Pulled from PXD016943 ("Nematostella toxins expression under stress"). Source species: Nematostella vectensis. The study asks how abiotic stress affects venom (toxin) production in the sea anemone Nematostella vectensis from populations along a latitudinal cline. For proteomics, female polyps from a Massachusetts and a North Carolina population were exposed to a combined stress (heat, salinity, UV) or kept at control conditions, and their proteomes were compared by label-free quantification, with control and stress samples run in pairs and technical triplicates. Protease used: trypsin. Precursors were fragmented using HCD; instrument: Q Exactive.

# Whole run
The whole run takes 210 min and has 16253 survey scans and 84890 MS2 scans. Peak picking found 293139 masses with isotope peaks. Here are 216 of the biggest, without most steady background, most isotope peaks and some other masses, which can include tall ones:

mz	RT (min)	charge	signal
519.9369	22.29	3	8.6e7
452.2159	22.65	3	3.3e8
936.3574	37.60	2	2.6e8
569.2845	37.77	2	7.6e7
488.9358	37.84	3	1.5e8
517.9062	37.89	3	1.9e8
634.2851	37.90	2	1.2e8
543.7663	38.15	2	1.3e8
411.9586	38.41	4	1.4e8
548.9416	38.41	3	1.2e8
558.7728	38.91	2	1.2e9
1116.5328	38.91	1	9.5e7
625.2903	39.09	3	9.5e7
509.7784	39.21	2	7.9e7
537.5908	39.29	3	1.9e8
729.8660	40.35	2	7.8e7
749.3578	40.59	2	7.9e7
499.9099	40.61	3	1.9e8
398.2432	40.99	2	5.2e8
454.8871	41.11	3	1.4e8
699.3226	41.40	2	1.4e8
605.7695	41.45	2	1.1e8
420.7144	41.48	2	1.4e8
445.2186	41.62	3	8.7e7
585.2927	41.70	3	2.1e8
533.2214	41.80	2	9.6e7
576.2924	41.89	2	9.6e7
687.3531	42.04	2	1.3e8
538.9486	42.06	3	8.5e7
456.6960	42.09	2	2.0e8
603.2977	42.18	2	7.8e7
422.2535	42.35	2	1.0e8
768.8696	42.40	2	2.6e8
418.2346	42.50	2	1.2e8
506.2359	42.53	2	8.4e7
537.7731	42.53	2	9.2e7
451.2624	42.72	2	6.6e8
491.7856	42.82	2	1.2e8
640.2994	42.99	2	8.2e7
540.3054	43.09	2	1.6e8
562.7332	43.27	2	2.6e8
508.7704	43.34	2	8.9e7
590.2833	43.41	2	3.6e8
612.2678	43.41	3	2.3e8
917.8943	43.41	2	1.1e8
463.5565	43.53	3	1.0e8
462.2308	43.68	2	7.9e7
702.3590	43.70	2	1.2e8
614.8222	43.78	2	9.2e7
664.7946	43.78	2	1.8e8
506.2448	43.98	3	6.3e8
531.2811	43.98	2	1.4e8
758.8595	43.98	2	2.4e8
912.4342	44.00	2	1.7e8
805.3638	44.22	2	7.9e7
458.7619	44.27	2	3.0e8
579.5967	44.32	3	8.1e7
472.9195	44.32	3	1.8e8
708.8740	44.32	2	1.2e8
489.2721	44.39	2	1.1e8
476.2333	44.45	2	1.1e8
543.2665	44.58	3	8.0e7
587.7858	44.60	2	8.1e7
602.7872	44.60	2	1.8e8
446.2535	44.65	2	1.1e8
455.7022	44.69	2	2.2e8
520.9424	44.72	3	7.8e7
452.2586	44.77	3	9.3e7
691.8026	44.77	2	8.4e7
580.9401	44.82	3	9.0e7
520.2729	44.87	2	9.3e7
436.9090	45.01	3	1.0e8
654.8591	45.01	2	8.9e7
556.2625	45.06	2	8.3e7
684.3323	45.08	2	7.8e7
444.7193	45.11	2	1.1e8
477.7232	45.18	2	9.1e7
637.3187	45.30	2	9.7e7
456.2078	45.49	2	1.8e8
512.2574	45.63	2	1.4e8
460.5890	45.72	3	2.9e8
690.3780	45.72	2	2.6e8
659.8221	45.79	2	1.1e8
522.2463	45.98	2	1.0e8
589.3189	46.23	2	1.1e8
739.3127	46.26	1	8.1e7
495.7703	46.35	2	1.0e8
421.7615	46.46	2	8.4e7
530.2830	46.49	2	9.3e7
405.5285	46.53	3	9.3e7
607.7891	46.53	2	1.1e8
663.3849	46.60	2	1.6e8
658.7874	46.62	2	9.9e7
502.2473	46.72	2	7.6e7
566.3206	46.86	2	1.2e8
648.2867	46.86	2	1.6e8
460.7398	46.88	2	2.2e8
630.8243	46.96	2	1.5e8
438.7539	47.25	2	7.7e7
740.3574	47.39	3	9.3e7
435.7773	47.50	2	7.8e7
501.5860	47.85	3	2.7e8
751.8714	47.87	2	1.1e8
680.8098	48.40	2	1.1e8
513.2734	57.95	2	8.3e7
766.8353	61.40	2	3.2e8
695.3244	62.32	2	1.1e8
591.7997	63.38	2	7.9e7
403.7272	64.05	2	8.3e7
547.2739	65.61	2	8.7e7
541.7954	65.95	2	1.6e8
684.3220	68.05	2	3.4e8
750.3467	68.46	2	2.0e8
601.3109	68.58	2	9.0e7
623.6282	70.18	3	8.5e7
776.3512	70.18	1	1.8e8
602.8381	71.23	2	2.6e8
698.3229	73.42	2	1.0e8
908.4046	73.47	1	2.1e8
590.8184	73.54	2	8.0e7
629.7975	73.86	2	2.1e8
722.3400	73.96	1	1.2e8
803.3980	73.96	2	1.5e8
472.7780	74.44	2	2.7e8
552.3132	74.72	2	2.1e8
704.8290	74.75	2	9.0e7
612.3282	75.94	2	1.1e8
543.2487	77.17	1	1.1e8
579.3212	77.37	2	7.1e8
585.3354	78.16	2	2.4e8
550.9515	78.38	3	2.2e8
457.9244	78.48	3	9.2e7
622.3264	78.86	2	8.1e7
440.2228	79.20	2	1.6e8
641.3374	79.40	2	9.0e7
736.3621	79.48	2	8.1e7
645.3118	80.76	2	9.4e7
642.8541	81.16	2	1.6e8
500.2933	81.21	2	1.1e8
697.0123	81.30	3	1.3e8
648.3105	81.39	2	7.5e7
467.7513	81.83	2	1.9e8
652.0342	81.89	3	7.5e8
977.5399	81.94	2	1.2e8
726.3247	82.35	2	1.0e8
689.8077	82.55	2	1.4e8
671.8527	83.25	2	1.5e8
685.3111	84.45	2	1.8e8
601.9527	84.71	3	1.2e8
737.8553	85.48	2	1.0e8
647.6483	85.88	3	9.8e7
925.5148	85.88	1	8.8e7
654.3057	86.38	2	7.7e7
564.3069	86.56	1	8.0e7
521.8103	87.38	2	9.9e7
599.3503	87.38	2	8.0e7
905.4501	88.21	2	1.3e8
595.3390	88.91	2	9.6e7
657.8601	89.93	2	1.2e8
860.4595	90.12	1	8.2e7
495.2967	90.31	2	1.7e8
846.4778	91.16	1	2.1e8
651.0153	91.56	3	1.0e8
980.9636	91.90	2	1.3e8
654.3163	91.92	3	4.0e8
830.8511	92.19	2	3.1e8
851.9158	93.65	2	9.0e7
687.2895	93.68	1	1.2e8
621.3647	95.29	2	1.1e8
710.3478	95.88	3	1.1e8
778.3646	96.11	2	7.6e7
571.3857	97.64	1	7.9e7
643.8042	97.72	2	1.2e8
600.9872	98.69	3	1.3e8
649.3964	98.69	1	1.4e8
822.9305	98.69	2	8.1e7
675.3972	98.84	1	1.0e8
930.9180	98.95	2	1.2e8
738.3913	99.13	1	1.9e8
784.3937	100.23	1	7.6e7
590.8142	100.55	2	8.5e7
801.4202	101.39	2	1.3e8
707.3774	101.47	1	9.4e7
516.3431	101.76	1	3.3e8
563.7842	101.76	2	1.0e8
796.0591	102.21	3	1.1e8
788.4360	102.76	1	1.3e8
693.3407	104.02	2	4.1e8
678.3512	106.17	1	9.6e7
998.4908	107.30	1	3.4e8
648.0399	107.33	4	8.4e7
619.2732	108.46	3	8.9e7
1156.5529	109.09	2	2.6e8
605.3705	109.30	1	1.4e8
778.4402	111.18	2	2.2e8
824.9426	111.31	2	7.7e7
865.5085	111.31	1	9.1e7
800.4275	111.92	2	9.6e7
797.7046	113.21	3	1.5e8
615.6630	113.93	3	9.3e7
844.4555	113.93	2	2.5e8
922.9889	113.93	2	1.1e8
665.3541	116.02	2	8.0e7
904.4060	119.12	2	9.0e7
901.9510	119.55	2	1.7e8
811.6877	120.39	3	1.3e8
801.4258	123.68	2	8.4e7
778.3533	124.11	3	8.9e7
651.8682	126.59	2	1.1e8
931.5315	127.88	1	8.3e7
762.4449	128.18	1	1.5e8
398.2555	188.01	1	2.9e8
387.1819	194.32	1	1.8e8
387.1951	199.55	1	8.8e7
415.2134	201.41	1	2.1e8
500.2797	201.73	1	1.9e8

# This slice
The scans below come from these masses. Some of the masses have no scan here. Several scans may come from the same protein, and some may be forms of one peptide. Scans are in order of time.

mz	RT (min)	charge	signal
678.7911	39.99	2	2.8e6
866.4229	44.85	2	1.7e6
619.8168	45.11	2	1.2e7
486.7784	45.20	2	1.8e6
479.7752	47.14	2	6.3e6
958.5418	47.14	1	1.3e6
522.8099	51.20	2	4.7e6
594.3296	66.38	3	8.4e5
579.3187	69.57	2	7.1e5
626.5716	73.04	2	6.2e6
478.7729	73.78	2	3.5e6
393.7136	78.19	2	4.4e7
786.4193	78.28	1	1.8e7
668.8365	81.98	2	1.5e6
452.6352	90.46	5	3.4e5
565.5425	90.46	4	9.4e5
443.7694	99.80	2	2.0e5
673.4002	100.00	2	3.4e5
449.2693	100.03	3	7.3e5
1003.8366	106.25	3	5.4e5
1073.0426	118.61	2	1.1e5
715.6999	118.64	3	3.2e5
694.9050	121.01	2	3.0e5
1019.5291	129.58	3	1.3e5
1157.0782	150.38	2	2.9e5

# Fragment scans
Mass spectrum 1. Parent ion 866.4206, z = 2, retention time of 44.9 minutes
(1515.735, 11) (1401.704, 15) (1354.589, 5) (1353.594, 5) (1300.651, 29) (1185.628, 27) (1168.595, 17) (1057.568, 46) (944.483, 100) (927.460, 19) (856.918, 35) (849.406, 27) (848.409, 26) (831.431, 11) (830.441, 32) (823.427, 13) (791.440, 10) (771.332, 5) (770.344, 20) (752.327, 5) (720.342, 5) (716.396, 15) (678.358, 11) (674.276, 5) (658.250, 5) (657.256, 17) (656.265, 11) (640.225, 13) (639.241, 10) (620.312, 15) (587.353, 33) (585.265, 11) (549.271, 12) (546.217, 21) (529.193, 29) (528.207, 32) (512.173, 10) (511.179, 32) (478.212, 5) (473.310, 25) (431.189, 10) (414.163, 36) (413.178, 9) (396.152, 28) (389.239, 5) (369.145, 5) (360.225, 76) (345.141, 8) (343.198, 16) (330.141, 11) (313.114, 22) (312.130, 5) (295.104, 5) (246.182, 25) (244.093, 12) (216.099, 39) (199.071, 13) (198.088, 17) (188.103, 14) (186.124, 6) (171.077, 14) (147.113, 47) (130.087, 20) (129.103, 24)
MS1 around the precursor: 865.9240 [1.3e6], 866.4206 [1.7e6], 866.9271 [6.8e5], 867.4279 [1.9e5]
Fragment assignments: 147.11 y1, 246.18 y2, 360.23 y3, 473.31 y4, 587.35 y5, 716.40 y6, 830.44 y7, 944.48 y8, 1057.57 y9, 1185.63 y10, 1300.65 y11, 1401.70 y12, 1515.74 y13, 216.10 b2, 330.14 b3, 431.19 b4, 546.22 b5, 674.28 b6, 129.10 y1-H2O, 130.09 y1-NH3, 343.20 y3-NH3, 927.46 y8-NH3, 1168.60 y10-NH3, 198.09 b2-H2O, 199.07 b2-NH3, 312.13 b3-H2O, 313.11 b3-NH3, 413.18 b4-H2O, 414.16 b4-NH3, 528.21 b5-H2O, 529.19 b5-NH3, 656.27 b6-H2O, 657.26 b6-NH3, 1354.59 b12-NH3, 188.10 a2, 856.92 precursor-H2O^2+, 244.09 int DQ, 345.14 int TDQ
Possible identities:
  QSNTDQINNENINVK via the M+1 peak | 0.90
From: FK506-binding protein 15-like domain-containing protein (NEMVEDRAFT_v1g245849, A7SKD8)

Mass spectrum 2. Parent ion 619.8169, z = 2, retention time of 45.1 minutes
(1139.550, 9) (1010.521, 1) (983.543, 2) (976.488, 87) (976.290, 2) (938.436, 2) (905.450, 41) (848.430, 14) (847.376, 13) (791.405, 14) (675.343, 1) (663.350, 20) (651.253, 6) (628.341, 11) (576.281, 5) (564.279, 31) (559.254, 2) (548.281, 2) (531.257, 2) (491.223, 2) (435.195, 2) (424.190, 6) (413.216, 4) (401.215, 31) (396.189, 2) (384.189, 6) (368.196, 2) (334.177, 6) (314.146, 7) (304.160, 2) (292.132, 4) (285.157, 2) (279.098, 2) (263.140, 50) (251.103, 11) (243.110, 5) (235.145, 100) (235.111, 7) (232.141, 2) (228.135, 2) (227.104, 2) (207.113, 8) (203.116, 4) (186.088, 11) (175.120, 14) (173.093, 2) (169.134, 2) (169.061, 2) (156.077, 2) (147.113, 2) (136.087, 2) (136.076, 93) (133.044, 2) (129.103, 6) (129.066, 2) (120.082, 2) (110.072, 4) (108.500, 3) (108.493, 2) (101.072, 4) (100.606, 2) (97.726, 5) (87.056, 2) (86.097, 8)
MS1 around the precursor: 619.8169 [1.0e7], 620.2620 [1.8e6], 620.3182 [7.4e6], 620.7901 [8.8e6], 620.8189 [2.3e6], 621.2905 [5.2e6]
Fragment assignments: 175.12 y1, 304.16 y2, 401.22 y3, 564.28 y4, 663.35 y5, 791.41 y6, 848.43 y7, 905.45 y8, 976.49 y9, 1139.55 y10, 263.14 b2, 334.18 b3, 576.28 b6, 675.34 b7, 384.19 y3-NH3, 559.25 b6-NH3, 235.15 a2, 548.28 a6, 129.07 int AG, 186.09 int GQ, 227.10 int PE, 228.14 int QV, 243.11 int GGQ, 285.16 int GQV, 292.13 int YAG, 314.15 int AGGQ, 101.07 Imm-Q, 136.08 Imm-Y
Possible identities:
  VYAGGQVYPER | 0.99
From: thioredoxin-dependent peroxiredoxin (NEMVEDRAFT_v1g188090, A7SC77)

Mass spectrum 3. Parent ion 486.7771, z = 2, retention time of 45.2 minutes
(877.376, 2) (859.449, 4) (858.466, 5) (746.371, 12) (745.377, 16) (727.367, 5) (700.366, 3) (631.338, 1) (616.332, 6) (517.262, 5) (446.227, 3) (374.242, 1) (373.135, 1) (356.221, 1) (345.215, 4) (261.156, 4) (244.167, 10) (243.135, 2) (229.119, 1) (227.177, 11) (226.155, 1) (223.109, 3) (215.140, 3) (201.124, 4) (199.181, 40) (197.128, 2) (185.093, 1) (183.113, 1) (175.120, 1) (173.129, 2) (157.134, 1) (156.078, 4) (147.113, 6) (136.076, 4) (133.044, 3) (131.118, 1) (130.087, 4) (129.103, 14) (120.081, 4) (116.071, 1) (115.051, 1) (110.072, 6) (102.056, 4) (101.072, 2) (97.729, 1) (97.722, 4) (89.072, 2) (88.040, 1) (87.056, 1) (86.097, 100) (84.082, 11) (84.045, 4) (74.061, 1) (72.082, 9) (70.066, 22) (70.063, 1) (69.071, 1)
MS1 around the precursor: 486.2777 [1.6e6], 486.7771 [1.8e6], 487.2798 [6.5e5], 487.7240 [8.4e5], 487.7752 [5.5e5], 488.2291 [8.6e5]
Fragment assignments: 147.11 y1, 261.16 y2, 374.24 y3, 631.34 y5, 746.37 y6, 859.45 y7, 227.18 b2, 129.10 y1-H2O, 130.09 y1-NH3, 199.18 a2, 201.12 int LD-CO, 215.14 int EI-CO, 229.12 int LD, 243.14 int EI, 373.14 int DQE, 84.05 Imm-E-H2O, 84.08 Imm-K-NH3, 86.10 Imm-L/I, 87.06 Imm-N, 88.04 Imm-D, 101.07 Imm-Q, 102.06 Imm-E
Possible identities:
  LLDQEINK | 0.90
From: K Homology domain-containing protein (NEMVEDRAFT_v1g141408, A7T170)
Probable second peptide in the scan: IIEVGDTPK/2 at m/z 486.27, with 244.17 y2, 345.22 y3, 356.22 b3, 517.26 y5, 616.33 y6, 745.38 y7, 858.47 y8

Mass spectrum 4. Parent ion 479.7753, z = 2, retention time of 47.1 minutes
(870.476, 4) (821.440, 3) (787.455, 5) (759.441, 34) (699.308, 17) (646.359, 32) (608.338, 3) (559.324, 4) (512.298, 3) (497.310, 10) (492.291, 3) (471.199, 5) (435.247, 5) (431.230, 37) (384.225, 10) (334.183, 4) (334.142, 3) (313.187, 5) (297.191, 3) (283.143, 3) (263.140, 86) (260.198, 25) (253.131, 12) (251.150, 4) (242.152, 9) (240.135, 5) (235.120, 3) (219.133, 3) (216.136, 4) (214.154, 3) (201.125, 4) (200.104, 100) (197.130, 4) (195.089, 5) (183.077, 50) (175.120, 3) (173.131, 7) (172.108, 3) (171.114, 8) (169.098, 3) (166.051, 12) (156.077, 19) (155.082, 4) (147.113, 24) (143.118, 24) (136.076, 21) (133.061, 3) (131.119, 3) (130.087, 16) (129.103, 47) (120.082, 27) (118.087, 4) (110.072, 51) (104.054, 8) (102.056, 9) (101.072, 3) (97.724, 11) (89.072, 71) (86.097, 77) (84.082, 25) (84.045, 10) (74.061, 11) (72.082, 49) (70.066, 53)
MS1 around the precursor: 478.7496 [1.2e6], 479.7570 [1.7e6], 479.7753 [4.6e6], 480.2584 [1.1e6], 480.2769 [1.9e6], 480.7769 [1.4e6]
Fragment assignments: 263.14 y2, 431.23 y4, 559.32 y5, 646.36 y6, 759.44 y7, 200.10 b2, 313.19 b3, 870.48 y8-NH3, 435.25 y8-H2O^2+, 183.08 b2-NH3, 608.34 b6-NH3, 172.11 a2, 169.10 int PA, 173.13 int IS-CO, 201.13 int IS, 214.15 int QI-CO, 216.14 int SK, 242.15 int QI, 297.19 int KPA, 384.23 int SKPA, 70.07 Imm-P, 84.05 Imm-Q-NH3, 84.08 Imm-K-NH3, 86.10 Imm-L/I, 101.07 Imm-Q, 120.08 Imm-F
Possible identities:
  AQISKPAPF | 0.99
From: thioredoxin-dependent peroxiredoxin (NEMVEDRAFT_v1g188090, A7SC77)

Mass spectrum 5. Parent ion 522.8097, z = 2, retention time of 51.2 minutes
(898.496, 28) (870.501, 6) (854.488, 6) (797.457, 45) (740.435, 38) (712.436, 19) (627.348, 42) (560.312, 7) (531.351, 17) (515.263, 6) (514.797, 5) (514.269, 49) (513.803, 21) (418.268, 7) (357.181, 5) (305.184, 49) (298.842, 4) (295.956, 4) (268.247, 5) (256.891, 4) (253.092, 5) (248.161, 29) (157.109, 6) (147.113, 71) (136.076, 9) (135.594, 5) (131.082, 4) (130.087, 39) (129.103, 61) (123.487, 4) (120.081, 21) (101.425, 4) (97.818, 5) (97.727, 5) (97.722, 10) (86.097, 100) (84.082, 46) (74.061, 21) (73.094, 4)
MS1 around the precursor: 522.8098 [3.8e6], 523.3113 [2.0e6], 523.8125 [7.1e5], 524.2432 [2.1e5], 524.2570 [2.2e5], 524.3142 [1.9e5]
Fragment assignments: 147.11 y1, 305.18 y3, 418.27 y4, 531.35 y5, 514.27 b5, 627.35 b6, 740.44 b7, 898.50 b9, 129.10 y1-H2O, 130.09 y1-NH3, 712.44 a7, 513.80 precursor-H2O^2+, 84.08 Imm-K-NH3, 86.10 Imm-L/I
Possible identities:
  QKEAGLLSAK | 0.90
From: Coiled-coil domain-containing protein 57 (NEMVEDRAFT_v1g222292, A7T4P0)

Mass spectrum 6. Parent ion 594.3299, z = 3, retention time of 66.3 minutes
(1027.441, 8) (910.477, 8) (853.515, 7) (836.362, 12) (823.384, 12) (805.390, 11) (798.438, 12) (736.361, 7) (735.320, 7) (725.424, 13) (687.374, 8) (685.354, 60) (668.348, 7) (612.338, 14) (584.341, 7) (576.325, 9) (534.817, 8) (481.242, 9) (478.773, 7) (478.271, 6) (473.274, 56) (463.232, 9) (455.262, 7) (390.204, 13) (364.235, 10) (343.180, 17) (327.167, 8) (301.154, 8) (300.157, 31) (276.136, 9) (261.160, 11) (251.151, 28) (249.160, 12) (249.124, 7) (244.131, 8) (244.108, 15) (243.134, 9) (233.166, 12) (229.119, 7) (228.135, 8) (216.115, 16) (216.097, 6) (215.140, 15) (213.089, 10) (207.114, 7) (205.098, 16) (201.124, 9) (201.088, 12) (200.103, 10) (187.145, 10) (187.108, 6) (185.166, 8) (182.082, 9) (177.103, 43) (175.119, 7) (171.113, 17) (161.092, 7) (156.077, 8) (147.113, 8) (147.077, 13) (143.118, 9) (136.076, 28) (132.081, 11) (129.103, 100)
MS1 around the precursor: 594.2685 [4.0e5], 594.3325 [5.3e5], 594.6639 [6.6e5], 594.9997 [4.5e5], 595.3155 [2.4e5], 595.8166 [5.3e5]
Fragment assignments: 147.11 y1, 473.27 y4, 685.35 y6, 343.18 y6^2+, 798.44 y7, 244.11 b2, 129.10 y1-H2O, 455.26 y4-H2O, 228.14 y4-H2O^2+, 216.12 a2, 301.15 int GKD, 327.17 int PTQ, 612.34 int PGKDTI
Possible identities:
  GWKPGKDTIIPDPTQK | 0.90
From: thioredoxin-dependent peroxiredoxin (NEMVEDRAFT_v1g188090, A7SC77)

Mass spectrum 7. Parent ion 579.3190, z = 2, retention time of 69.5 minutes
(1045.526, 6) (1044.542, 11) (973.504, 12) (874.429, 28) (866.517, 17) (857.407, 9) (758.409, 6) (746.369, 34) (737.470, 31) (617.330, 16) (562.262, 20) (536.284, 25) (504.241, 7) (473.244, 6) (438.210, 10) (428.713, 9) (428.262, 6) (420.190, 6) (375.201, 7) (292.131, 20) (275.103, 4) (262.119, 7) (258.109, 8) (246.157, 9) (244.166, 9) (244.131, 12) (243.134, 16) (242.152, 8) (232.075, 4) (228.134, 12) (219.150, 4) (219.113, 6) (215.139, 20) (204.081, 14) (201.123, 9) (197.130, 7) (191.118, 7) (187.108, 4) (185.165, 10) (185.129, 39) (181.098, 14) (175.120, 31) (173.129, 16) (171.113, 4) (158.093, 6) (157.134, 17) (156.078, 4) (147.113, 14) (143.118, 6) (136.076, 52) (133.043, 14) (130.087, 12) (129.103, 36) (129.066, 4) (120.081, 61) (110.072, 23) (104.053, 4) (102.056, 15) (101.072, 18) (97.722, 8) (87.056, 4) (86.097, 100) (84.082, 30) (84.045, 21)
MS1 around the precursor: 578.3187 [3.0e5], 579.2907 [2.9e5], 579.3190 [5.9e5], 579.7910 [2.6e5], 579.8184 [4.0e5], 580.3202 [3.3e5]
Fragment assignments: 175.12 y1, 246.16 y2, 375.20 y3, 504.24 y4, 617.33 y5, 746.37 y6, 874.43 y7, 973.50 y8, 1044.54 y9, 185.13 b2, 158.09 y1-NH3, 857.41 y7-NH3, 428.71 y7-H2O^2+, 157.13 a2, 84.05 Imm-E-H2O, 86.10 Imm-L/I, 101.07 Imm-Q, 102.06 Imm-E
Possible identities:
  IAVQELEEAR | 0.99
From: FK506-binding protein 15-like domain-containing protein (NEMVEDRAFT_v1g245849, A7SKD8)

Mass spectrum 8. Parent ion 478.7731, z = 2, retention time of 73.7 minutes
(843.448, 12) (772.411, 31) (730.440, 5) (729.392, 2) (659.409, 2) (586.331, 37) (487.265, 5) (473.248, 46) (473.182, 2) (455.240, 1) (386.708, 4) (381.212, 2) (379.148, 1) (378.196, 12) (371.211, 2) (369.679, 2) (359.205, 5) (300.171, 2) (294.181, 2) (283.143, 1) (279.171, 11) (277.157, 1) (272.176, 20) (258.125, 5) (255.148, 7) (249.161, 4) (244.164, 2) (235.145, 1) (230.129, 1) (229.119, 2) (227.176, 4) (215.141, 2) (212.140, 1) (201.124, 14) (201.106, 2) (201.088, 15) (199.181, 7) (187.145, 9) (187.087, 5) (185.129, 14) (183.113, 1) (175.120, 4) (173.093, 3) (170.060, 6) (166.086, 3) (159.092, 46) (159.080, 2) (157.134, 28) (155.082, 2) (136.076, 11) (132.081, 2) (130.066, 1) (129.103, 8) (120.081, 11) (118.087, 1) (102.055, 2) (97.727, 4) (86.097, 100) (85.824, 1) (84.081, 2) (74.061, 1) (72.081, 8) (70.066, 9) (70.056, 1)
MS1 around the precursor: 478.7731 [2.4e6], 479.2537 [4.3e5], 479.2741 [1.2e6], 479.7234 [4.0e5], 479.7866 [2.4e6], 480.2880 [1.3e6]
Fragment assignments: 175.12 y1, 272.18 y2, 359.21 y3, 473.25 y4, 586.33 y5, 772.41 y6, 386.71 y6^2+, 843.45 y7, 185.13 b2, 371.21 b3, 255.15 y2-NH3, 455.24 y4-H2O, 378.20 y6-NH3^2+, 157.13 a2, 230.13 int AW-CO, 258.13 int AW, 300.17 int WI, 70.07 Imm-P, 86.10 Imm-L/I, 159.09 Imm-W
Possible identities:
  LAWINSPR | 0.99
From: thioredoxin-dependent peroxiredoxin (NEMVEDRAFT_v1g188090, A7SC77)

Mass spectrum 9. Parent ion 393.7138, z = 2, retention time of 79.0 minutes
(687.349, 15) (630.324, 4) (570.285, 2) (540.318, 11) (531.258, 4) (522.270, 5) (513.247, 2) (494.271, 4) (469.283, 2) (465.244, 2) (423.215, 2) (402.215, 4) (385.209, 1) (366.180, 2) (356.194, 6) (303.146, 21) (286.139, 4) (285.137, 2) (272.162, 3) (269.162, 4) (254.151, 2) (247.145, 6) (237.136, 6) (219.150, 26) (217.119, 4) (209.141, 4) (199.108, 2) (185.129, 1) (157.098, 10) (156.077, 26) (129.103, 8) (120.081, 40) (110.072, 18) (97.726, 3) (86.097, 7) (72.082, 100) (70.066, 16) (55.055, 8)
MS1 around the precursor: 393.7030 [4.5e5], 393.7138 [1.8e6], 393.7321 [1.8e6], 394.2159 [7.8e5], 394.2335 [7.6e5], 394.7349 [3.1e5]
Fragment assignments: 156.08 y1, 303.15 y2, 402.22 y3, 286.14 b3, 385.21 b4, 285.14 y2-H2O, 219.15 int VF-CO, 247.15 int VF, 72.08 Imm-V, 86.10 Imm-L/I, 110.07 Imm-H, 120.08 Imm-F
Possible identities:
  DGLVVFH | 0.90
From: Uncharacterized protein (NEMVEDRAFT_v1g177548, A7RGF6)

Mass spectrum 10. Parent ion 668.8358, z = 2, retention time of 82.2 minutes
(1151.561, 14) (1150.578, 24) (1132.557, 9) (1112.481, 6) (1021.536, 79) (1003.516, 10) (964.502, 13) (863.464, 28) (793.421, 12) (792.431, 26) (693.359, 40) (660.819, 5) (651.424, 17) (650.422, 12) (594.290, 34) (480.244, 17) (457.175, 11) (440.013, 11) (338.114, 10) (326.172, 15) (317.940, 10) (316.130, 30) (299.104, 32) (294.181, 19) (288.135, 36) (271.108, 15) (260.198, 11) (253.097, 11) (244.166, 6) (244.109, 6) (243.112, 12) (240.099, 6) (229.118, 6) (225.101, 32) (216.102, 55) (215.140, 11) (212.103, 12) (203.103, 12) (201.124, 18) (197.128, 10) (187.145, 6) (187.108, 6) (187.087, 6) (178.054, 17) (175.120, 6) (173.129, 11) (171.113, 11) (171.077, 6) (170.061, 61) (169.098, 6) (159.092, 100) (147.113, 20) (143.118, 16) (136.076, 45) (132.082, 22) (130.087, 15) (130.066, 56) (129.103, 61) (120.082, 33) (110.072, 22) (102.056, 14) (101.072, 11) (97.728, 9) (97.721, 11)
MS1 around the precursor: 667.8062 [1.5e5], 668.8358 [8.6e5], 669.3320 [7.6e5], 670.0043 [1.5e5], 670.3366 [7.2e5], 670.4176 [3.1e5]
Fragment assignments: 147.11 y1, 294.18 y2, 480.24 y4, 594.29 y5, 693.36 y6, 792.43 y7, 863.46 y8, 964.50 y9, 1021.54 y10, 1150.58 y11, 316.13 b2, 129.10 y1-H2O, 130.09 y1-NH3, 1003.52 y10-H2O, 1132.56 y11-H2O, 288.14 a2, 143.12 int AV-CO, 171.11 int AV, 102.06 Imm-E, 120.08 Imm-F, 159.09 Imm-W
Possible identities:
  WEGTAVVNGEFK | 0.99
From: thioredoxin-dependent peroxiredoxin (NEMVEDRAFT_v1g188090, A7SC77)

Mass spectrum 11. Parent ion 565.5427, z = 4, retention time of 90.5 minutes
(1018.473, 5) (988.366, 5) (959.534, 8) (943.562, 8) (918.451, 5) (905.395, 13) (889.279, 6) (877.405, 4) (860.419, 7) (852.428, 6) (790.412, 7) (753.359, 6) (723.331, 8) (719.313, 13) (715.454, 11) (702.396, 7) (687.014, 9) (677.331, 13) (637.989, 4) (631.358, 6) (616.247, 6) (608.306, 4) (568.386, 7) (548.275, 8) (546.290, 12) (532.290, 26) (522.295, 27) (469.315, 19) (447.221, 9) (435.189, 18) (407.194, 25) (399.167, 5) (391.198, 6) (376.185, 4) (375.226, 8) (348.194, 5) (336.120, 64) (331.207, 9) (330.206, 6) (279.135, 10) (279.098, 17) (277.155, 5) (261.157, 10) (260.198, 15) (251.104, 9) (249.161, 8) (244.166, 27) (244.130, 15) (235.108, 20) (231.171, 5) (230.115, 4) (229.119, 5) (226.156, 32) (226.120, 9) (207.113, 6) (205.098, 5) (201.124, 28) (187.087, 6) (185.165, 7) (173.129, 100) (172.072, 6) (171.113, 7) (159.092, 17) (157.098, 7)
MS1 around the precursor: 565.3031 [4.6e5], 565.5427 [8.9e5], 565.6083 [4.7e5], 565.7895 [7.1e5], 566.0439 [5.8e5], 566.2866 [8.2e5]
Fragment assignments: 244.17 y2, 469.32 y4, 568.39 y5, 715.45 y6, 943.56 y8, 637.99 y17^3+, 687.01 y18^3+, 201.12 b2, 348.19 b3, 226.16 y2-H2O, 173.13 a2
Possible identities:
  SLFGDDSHDDVKDIFVPKPK | 0.90
From: FK506-binding protein 15-like domain-containing protein (NEMVEDRAFT_v1g245849, A7SKD8)
Probable second peptide in the scan: RFENDGWLMVADNK/3 at m/z 565.61, with 261.16 y2, 376.19 y3, 447.22 y4, 546.29 y5, 677.33 y6, 719.31 b6, 790.41 y7, 905.40 b7, 1018.47 b8

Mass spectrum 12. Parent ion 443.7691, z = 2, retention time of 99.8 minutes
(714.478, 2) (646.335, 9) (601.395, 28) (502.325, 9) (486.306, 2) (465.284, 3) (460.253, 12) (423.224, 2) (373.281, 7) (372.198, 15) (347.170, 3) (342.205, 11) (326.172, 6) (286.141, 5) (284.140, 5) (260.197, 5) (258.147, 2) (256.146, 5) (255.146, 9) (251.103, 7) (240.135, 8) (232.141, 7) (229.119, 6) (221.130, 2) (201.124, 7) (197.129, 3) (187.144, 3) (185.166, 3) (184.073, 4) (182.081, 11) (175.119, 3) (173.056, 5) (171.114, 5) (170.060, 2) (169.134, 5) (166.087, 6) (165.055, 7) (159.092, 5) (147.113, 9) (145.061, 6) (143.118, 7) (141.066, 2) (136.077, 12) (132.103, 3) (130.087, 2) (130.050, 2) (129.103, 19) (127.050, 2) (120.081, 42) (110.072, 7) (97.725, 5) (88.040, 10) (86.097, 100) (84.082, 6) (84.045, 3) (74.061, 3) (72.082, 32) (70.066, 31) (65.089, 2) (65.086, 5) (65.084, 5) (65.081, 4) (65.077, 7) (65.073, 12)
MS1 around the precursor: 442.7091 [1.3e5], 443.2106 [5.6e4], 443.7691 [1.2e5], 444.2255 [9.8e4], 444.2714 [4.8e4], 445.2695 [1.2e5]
Fragment assignments: 147.11 y1, 260.20 y2, 373.28 y3, 502.33 y4, 601.40 y5, 714.48 y6, 173.06 b2, 286.14 b3, 129.10 y1-H2O, 130.09 y1-NH3, 88.04 a1, 145.06 a2, 258.15 a3, 342.21 int IVE, 72.08 Imm-V, 84.05 Imm-E-H2O, 84.08 Imm-K-NH3, 86.10 Imm-L/I
Possible identities:
  DGIVELLK | 0.99
From: Uncharacterized protein (NEMVEDRAFT_v1g177548, A7RGF6)

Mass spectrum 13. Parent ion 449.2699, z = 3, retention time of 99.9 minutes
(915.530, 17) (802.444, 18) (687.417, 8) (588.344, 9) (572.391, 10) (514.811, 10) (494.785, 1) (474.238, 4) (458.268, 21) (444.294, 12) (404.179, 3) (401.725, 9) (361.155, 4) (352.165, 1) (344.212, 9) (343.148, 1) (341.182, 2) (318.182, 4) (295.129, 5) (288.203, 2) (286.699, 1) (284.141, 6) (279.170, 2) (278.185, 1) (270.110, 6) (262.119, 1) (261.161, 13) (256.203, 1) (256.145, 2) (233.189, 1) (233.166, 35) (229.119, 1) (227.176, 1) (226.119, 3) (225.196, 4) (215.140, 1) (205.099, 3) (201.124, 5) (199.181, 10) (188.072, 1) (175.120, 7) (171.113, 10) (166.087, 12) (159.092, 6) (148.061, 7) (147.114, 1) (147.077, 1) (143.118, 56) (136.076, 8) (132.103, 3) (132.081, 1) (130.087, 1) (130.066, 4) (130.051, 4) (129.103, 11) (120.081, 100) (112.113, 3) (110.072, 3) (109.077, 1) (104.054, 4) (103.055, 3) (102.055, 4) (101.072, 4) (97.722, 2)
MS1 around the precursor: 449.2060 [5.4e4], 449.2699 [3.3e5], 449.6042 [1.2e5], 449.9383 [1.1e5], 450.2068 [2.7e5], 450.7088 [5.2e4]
Fragment assignments: 175.12 y1, 288.20 y2, 444.29 y4, 572.39 y5, 286.70 y5^2+, 687.42 y6, 344.21 y6^2+, 802.44 y7, 401.73 y7^2+, 915.53 y8, 458.27 y8^2+, 514.81 y9^2+, 588.34 y10^2+, 171.11 b2, 318.18 b3, 278.19 y5-NH3^2+, 143.12 a2, 199.18 int II-CO, 201.12 int ID-CO, 227.18 int II, 229.12 int ID, 233.17 int LF-CO, 261.16 int LF, 120.08 Imm-F
Possible identities:
  GLFIIDDKGVLR | 0.99
From: thioredoxin-dependent peroxiredoxin (NEMVEDRAFT_v1g188090, A7SC77)

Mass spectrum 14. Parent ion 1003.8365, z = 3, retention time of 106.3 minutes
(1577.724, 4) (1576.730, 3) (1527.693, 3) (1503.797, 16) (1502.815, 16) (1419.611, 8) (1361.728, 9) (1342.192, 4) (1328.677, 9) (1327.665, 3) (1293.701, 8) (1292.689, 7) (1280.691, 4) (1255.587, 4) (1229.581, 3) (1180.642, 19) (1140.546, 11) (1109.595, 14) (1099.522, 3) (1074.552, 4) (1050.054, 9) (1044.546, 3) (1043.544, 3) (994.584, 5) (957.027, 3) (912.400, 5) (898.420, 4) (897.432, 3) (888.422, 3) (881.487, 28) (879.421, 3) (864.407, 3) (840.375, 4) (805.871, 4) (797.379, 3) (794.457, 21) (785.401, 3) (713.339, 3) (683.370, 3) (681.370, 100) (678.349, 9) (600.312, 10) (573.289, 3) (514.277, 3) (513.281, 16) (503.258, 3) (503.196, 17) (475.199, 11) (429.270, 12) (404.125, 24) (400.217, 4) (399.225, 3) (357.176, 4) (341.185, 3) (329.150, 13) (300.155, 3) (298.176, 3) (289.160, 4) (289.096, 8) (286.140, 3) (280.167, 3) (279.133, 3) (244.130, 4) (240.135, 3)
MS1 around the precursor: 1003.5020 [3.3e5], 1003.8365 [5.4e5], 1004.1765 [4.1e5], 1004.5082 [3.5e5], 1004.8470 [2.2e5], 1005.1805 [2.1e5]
Fragment assignments: 513.28 y5, 681.37 y7, 341.19 y7^2+, 794.46 y8, 881.49 y9, 994.58 y10, 1109.60 y11, 1180.64 y12, 1293.70 y13, 357.18 b3, 1140.55 b11, 1255.59 b12, 1527.69 b15, 805.87 b16-H2O^2+, 1099.52 b22-NH3^2+, 280.17 int SLP-H2O, 298.18 int SLP, 300.16 int IAD
Possible identities:
  NELFHGATNGVDNGTTSIADLSLPAPSGPR via the M+1 peak | 0.85
From: K Homology domain-containing protein (NEMVEDRAFT_v1g141408, A7T170)

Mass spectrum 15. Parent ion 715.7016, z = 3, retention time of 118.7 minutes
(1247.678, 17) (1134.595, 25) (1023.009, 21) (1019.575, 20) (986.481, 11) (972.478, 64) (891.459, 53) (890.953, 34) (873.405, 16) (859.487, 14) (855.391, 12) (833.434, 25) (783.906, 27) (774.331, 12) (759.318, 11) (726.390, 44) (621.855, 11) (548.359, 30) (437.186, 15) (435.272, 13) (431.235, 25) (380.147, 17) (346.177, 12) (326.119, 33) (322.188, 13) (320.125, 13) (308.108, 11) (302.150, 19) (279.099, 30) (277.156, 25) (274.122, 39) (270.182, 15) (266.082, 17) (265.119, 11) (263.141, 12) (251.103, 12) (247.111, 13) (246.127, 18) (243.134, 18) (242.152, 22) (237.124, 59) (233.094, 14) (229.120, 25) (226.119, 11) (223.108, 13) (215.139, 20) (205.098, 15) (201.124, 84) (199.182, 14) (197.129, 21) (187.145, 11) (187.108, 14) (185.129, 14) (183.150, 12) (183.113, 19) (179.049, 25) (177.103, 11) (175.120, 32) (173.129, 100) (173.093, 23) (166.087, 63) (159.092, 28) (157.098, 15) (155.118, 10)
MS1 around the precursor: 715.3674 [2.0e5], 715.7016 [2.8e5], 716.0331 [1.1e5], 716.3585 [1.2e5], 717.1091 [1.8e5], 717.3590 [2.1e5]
Fragment assignments: 175.12 y1, 322.19 y2, 435.27 y3, 548.36 y4, 891.46 y7, 1019.58 y8, 1134.60 y9, 1247.68 y10, 726.39 y12^2+, 783.91 y13^2+, 833.43 y14^2+, 890.95 y15^2+, 972.48 y16^2+, 1023.01 y17^2+, 201.12 b2, 183.11 b2-H2O, 346.18 b3-H2O, 173.13 a2, 177.10 int GF-CO, 205.10 int GF, 229.12 int LD, 237.12 int TY-CO, 247.11 int TY-H2O, 251.10 int YD-CO, 265.12 int TY, 279.10 int YD, 320.13 int DGF, 380.15 int TYD
Possible identities:
  VTYDVDGFLDKNNDLLFR via the M+1 peak | 0.99
From: Uncharacterized protein (NEMVEDRAFT_v1g177548, A7RGF6)

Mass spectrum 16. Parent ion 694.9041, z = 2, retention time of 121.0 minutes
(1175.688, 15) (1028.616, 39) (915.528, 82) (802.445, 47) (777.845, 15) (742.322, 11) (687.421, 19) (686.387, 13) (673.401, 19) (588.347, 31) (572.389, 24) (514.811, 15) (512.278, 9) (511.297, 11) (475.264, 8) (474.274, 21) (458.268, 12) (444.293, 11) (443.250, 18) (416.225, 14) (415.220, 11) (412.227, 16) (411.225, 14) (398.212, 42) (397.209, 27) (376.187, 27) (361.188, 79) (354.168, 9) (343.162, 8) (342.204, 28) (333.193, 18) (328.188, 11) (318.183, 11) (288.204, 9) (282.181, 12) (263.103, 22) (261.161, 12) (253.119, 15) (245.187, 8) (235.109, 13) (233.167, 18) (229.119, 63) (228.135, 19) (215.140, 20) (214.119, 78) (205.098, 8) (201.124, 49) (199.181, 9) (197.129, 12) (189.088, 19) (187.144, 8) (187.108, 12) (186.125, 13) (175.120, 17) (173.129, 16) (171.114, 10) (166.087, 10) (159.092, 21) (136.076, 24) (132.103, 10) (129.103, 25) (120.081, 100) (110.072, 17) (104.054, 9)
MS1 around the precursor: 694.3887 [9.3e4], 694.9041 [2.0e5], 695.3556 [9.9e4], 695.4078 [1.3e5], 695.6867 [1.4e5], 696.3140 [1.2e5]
Relative to scan 13, this peptide measures about 43.01 Da heavier. The peaks in common include scan 13's y4, y5, y6, y7, y8, y8^2+, y9^2+ and y10^2+. Shifted by that mass: scan 13's b2 to 214.12, b3 to 361.19.
Fragment assignments: 175.12 y1, 288.20 y2, 444.29 y4, 572.39 y5, 687.42 y6, 802.45 y7, 915.53 y8, 458.27 y8^2+, 1028.62 y9, 514.81 y9^2+, 1175.69 y10, 588.35 y10^2+, 214.12 b2, 361.19 b3, 474.27 b4, 186.13 a2, 333.19 a3, 686.39 precursor-NH3^2+, 201.12 int ID-CO, 229.12 int ID, 233.17 int LF-CO, 261.16 int LF, 342.20 int IID, 120.08 Imm-F
Possible identities:
  (+43.01)-GLFIIDDKGVLR | 0.85
From: thioredoxin-dependent peroxiredoxin (NEMVEDRAFT_v1g188090, A7SC77)

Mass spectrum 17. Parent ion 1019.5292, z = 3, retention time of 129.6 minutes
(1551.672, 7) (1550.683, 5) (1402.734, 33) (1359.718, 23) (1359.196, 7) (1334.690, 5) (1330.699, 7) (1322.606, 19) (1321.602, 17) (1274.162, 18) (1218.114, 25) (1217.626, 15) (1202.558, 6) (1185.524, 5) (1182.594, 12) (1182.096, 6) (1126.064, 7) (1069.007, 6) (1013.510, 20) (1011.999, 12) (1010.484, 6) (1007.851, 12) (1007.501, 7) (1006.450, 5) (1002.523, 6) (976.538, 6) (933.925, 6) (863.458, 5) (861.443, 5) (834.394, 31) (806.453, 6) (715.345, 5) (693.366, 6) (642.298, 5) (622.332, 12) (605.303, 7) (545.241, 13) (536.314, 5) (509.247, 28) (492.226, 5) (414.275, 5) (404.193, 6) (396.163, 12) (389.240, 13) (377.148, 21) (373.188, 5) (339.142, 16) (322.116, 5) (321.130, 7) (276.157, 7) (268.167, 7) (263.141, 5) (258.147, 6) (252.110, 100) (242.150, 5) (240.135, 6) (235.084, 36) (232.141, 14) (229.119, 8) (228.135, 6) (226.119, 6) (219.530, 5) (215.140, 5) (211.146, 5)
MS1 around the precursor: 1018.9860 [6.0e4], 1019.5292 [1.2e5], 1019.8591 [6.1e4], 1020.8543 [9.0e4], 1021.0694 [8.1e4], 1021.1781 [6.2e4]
Fragment assignments: 276.16 y2, 389.24 y3, 536.31 y4, 1334.69 y12, 1069.01 y18^2+, 1182.10 y20^2+, 1217.63 y21^2+, 1274.16 y22^2+, 1330.70 y23^2+, 1359.20 y24^2+, 1402.73 y25^2+, 252.11 b2, 339.14 b3, 396.16 b4, 509.25 b5, 622.33 b6, 693.37 b7, 806.45 b8, 861.44 b15^2+, 258.15 y2-H2O, 235.08 b2-NH3, 321.13 b3-H2O, 322.12 b3-NH3, 492.23 b5-NH3, 605.30 b6-NH3, 1013.51 precursor-NH3^3+, 215.14 int LT, 229.12 int LD, 1182.59 y20^2+ isotope
Possible identities:
  NHSGILALLDEEC(+57.02)LRPGEVSDLTFLEK via the M+1 peak | 0.90
From: Uncharacterized protein (NEMVEDRAFT_v1g177548, A7RGF6)

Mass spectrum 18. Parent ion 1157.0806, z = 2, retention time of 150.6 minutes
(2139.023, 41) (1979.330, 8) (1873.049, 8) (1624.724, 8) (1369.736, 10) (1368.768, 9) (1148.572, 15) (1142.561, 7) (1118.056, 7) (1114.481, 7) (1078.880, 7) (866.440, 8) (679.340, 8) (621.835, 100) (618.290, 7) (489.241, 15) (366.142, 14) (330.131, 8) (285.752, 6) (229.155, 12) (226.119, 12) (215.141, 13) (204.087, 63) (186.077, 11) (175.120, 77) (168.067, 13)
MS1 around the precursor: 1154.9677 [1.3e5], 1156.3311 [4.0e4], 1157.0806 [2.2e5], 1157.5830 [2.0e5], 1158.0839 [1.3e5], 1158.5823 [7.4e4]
Fragment assignments: nothing assigned
Possible identities: not identified

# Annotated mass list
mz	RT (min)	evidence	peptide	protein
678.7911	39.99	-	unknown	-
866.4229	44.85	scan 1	QSNTDQINNENINVK via the M+1 peak	FK506-binding protein 15-like domain-containing protein (A7SKD8)
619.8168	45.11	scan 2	VYAGGQVYPER	thioredoxin-dependent peroxiredoxin (A7SC77)
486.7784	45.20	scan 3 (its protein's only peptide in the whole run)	LLDQEINK	K Homology domain-containing protein (A7T170) (rests on one peptide)
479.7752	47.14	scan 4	AQISKPAPF	thioredoxin-dependent peroxiredoxin (A7SC77)
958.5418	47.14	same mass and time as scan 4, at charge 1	AQISKPAPF	thioredoxin-dependent peroxiredoxin (A7SC77)
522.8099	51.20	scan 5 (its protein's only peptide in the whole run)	QKEAGLLSAK	Coiled-coil domain-containing protein 57 (A7T4P0) (rests on one peptide)
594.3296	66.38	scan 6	GWKPGKDTIIPDPTQK	thioredoxin-dependent peroxiredoxin (A7SC77)
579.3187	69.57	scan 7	IAVQELEEAR	FK506-binding protein 15-like domain-containing protein (A7SKD8)
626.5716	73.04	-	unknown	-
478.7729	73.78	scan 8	LAWINSPR	thioredoxin-dependent peroxiredoxin (A7SC77)
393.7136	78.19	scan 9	DGLVVFH	Uncharacterized protein (A7RGF6)
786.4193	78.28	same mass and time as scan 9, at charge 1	DGLVVFH	Uncharacterized protein (A7RGF6)
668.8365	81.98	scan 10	WEGTAVVNGEFK	thioredoxin-dependent peroxiredoxin (A7SC77)
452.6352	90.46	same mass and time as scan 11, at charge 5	SLFGDDSHDDVKDIFVPKPK	FK506-binding protein 15-like domain-containing protein (A7SKD8)
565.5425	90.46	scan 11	SLFGDDSHDDVKDIFVPKPK	FK506-binding protein 15-like domain-containing protein (A7SKD8)
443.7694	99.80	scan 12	DGIVELLK	Uncharacterized protein (A7RGF6)
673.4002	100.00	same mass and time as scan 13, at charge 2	GLFIIDDKGVLR	thioredoxin-dependent peroxiredoxin (A7SC77)
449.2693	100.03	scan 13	GLFIIDDKGVLR	thioredoxin-dependent peroxiredoxin (A7SC77)
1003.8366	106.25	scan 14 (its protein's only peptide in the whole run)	NELFHGATNGVDNGTTSIADLSLPAPSGPR via the M+1 peak	K Homology domain-containing protein (A7T170) (rests on one peptide)
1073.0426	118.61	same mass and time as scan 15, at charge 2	VTYDVDGFLDKNNDLLFR via the M+1 peak	Uncharacterized protein (A7RGF6)
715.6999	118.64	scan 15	VTYDVDGFLDKNNDLLFR via the M+1 peak	Uncharacterized protein (A7RGF6)
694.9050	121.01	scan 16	(+43.01)-GLFIIDDKGVLR	thioredoxin-dependent peroxiredoxin (A7SC77)
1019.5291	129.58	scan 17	NHSGILALLDEEC(+57.02)LRPGEVSDLTFLEK via the M+1 peak	Uncharacterized protein (A7RGF6)
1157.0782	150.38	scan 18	unknown	-

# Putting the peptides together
- Scans 1, 7 and 11: 3 peptides of FK506-binding protein 15-like domain-containing protein (NEMVEDRAFT_v1g245849, A7SKD8). These scans cover residues 255-264, 483-497 and 643-662 of its 692 residues.
- Scans 2, 4, 6, 8, 10, 13 and 16: 6 peptides of thioredoxin-dependent peroxiredoxin (NEMVEDRAFT_v1g188090, A7SC77). These scans cover residues 31-41, 54-74, 132-139, 176-187 and 223-238 of its 251 residues.
- Scans 3 and 14: 2 peptides of K Homology domain-containing protein (NEMVEDRAFT_v1g141408, A7T170). These scans cover residues 11-18 and 21-50 of its 189 residues.
- Scans 9, 12, 15 and 17: 4 peptides of Uncharacterized protein (NEMVEDRAFT_v1g177548, A7RGF6). These scans cover residues 459-485, 524-541, 667-674 and 989-995 of its 1080 residues.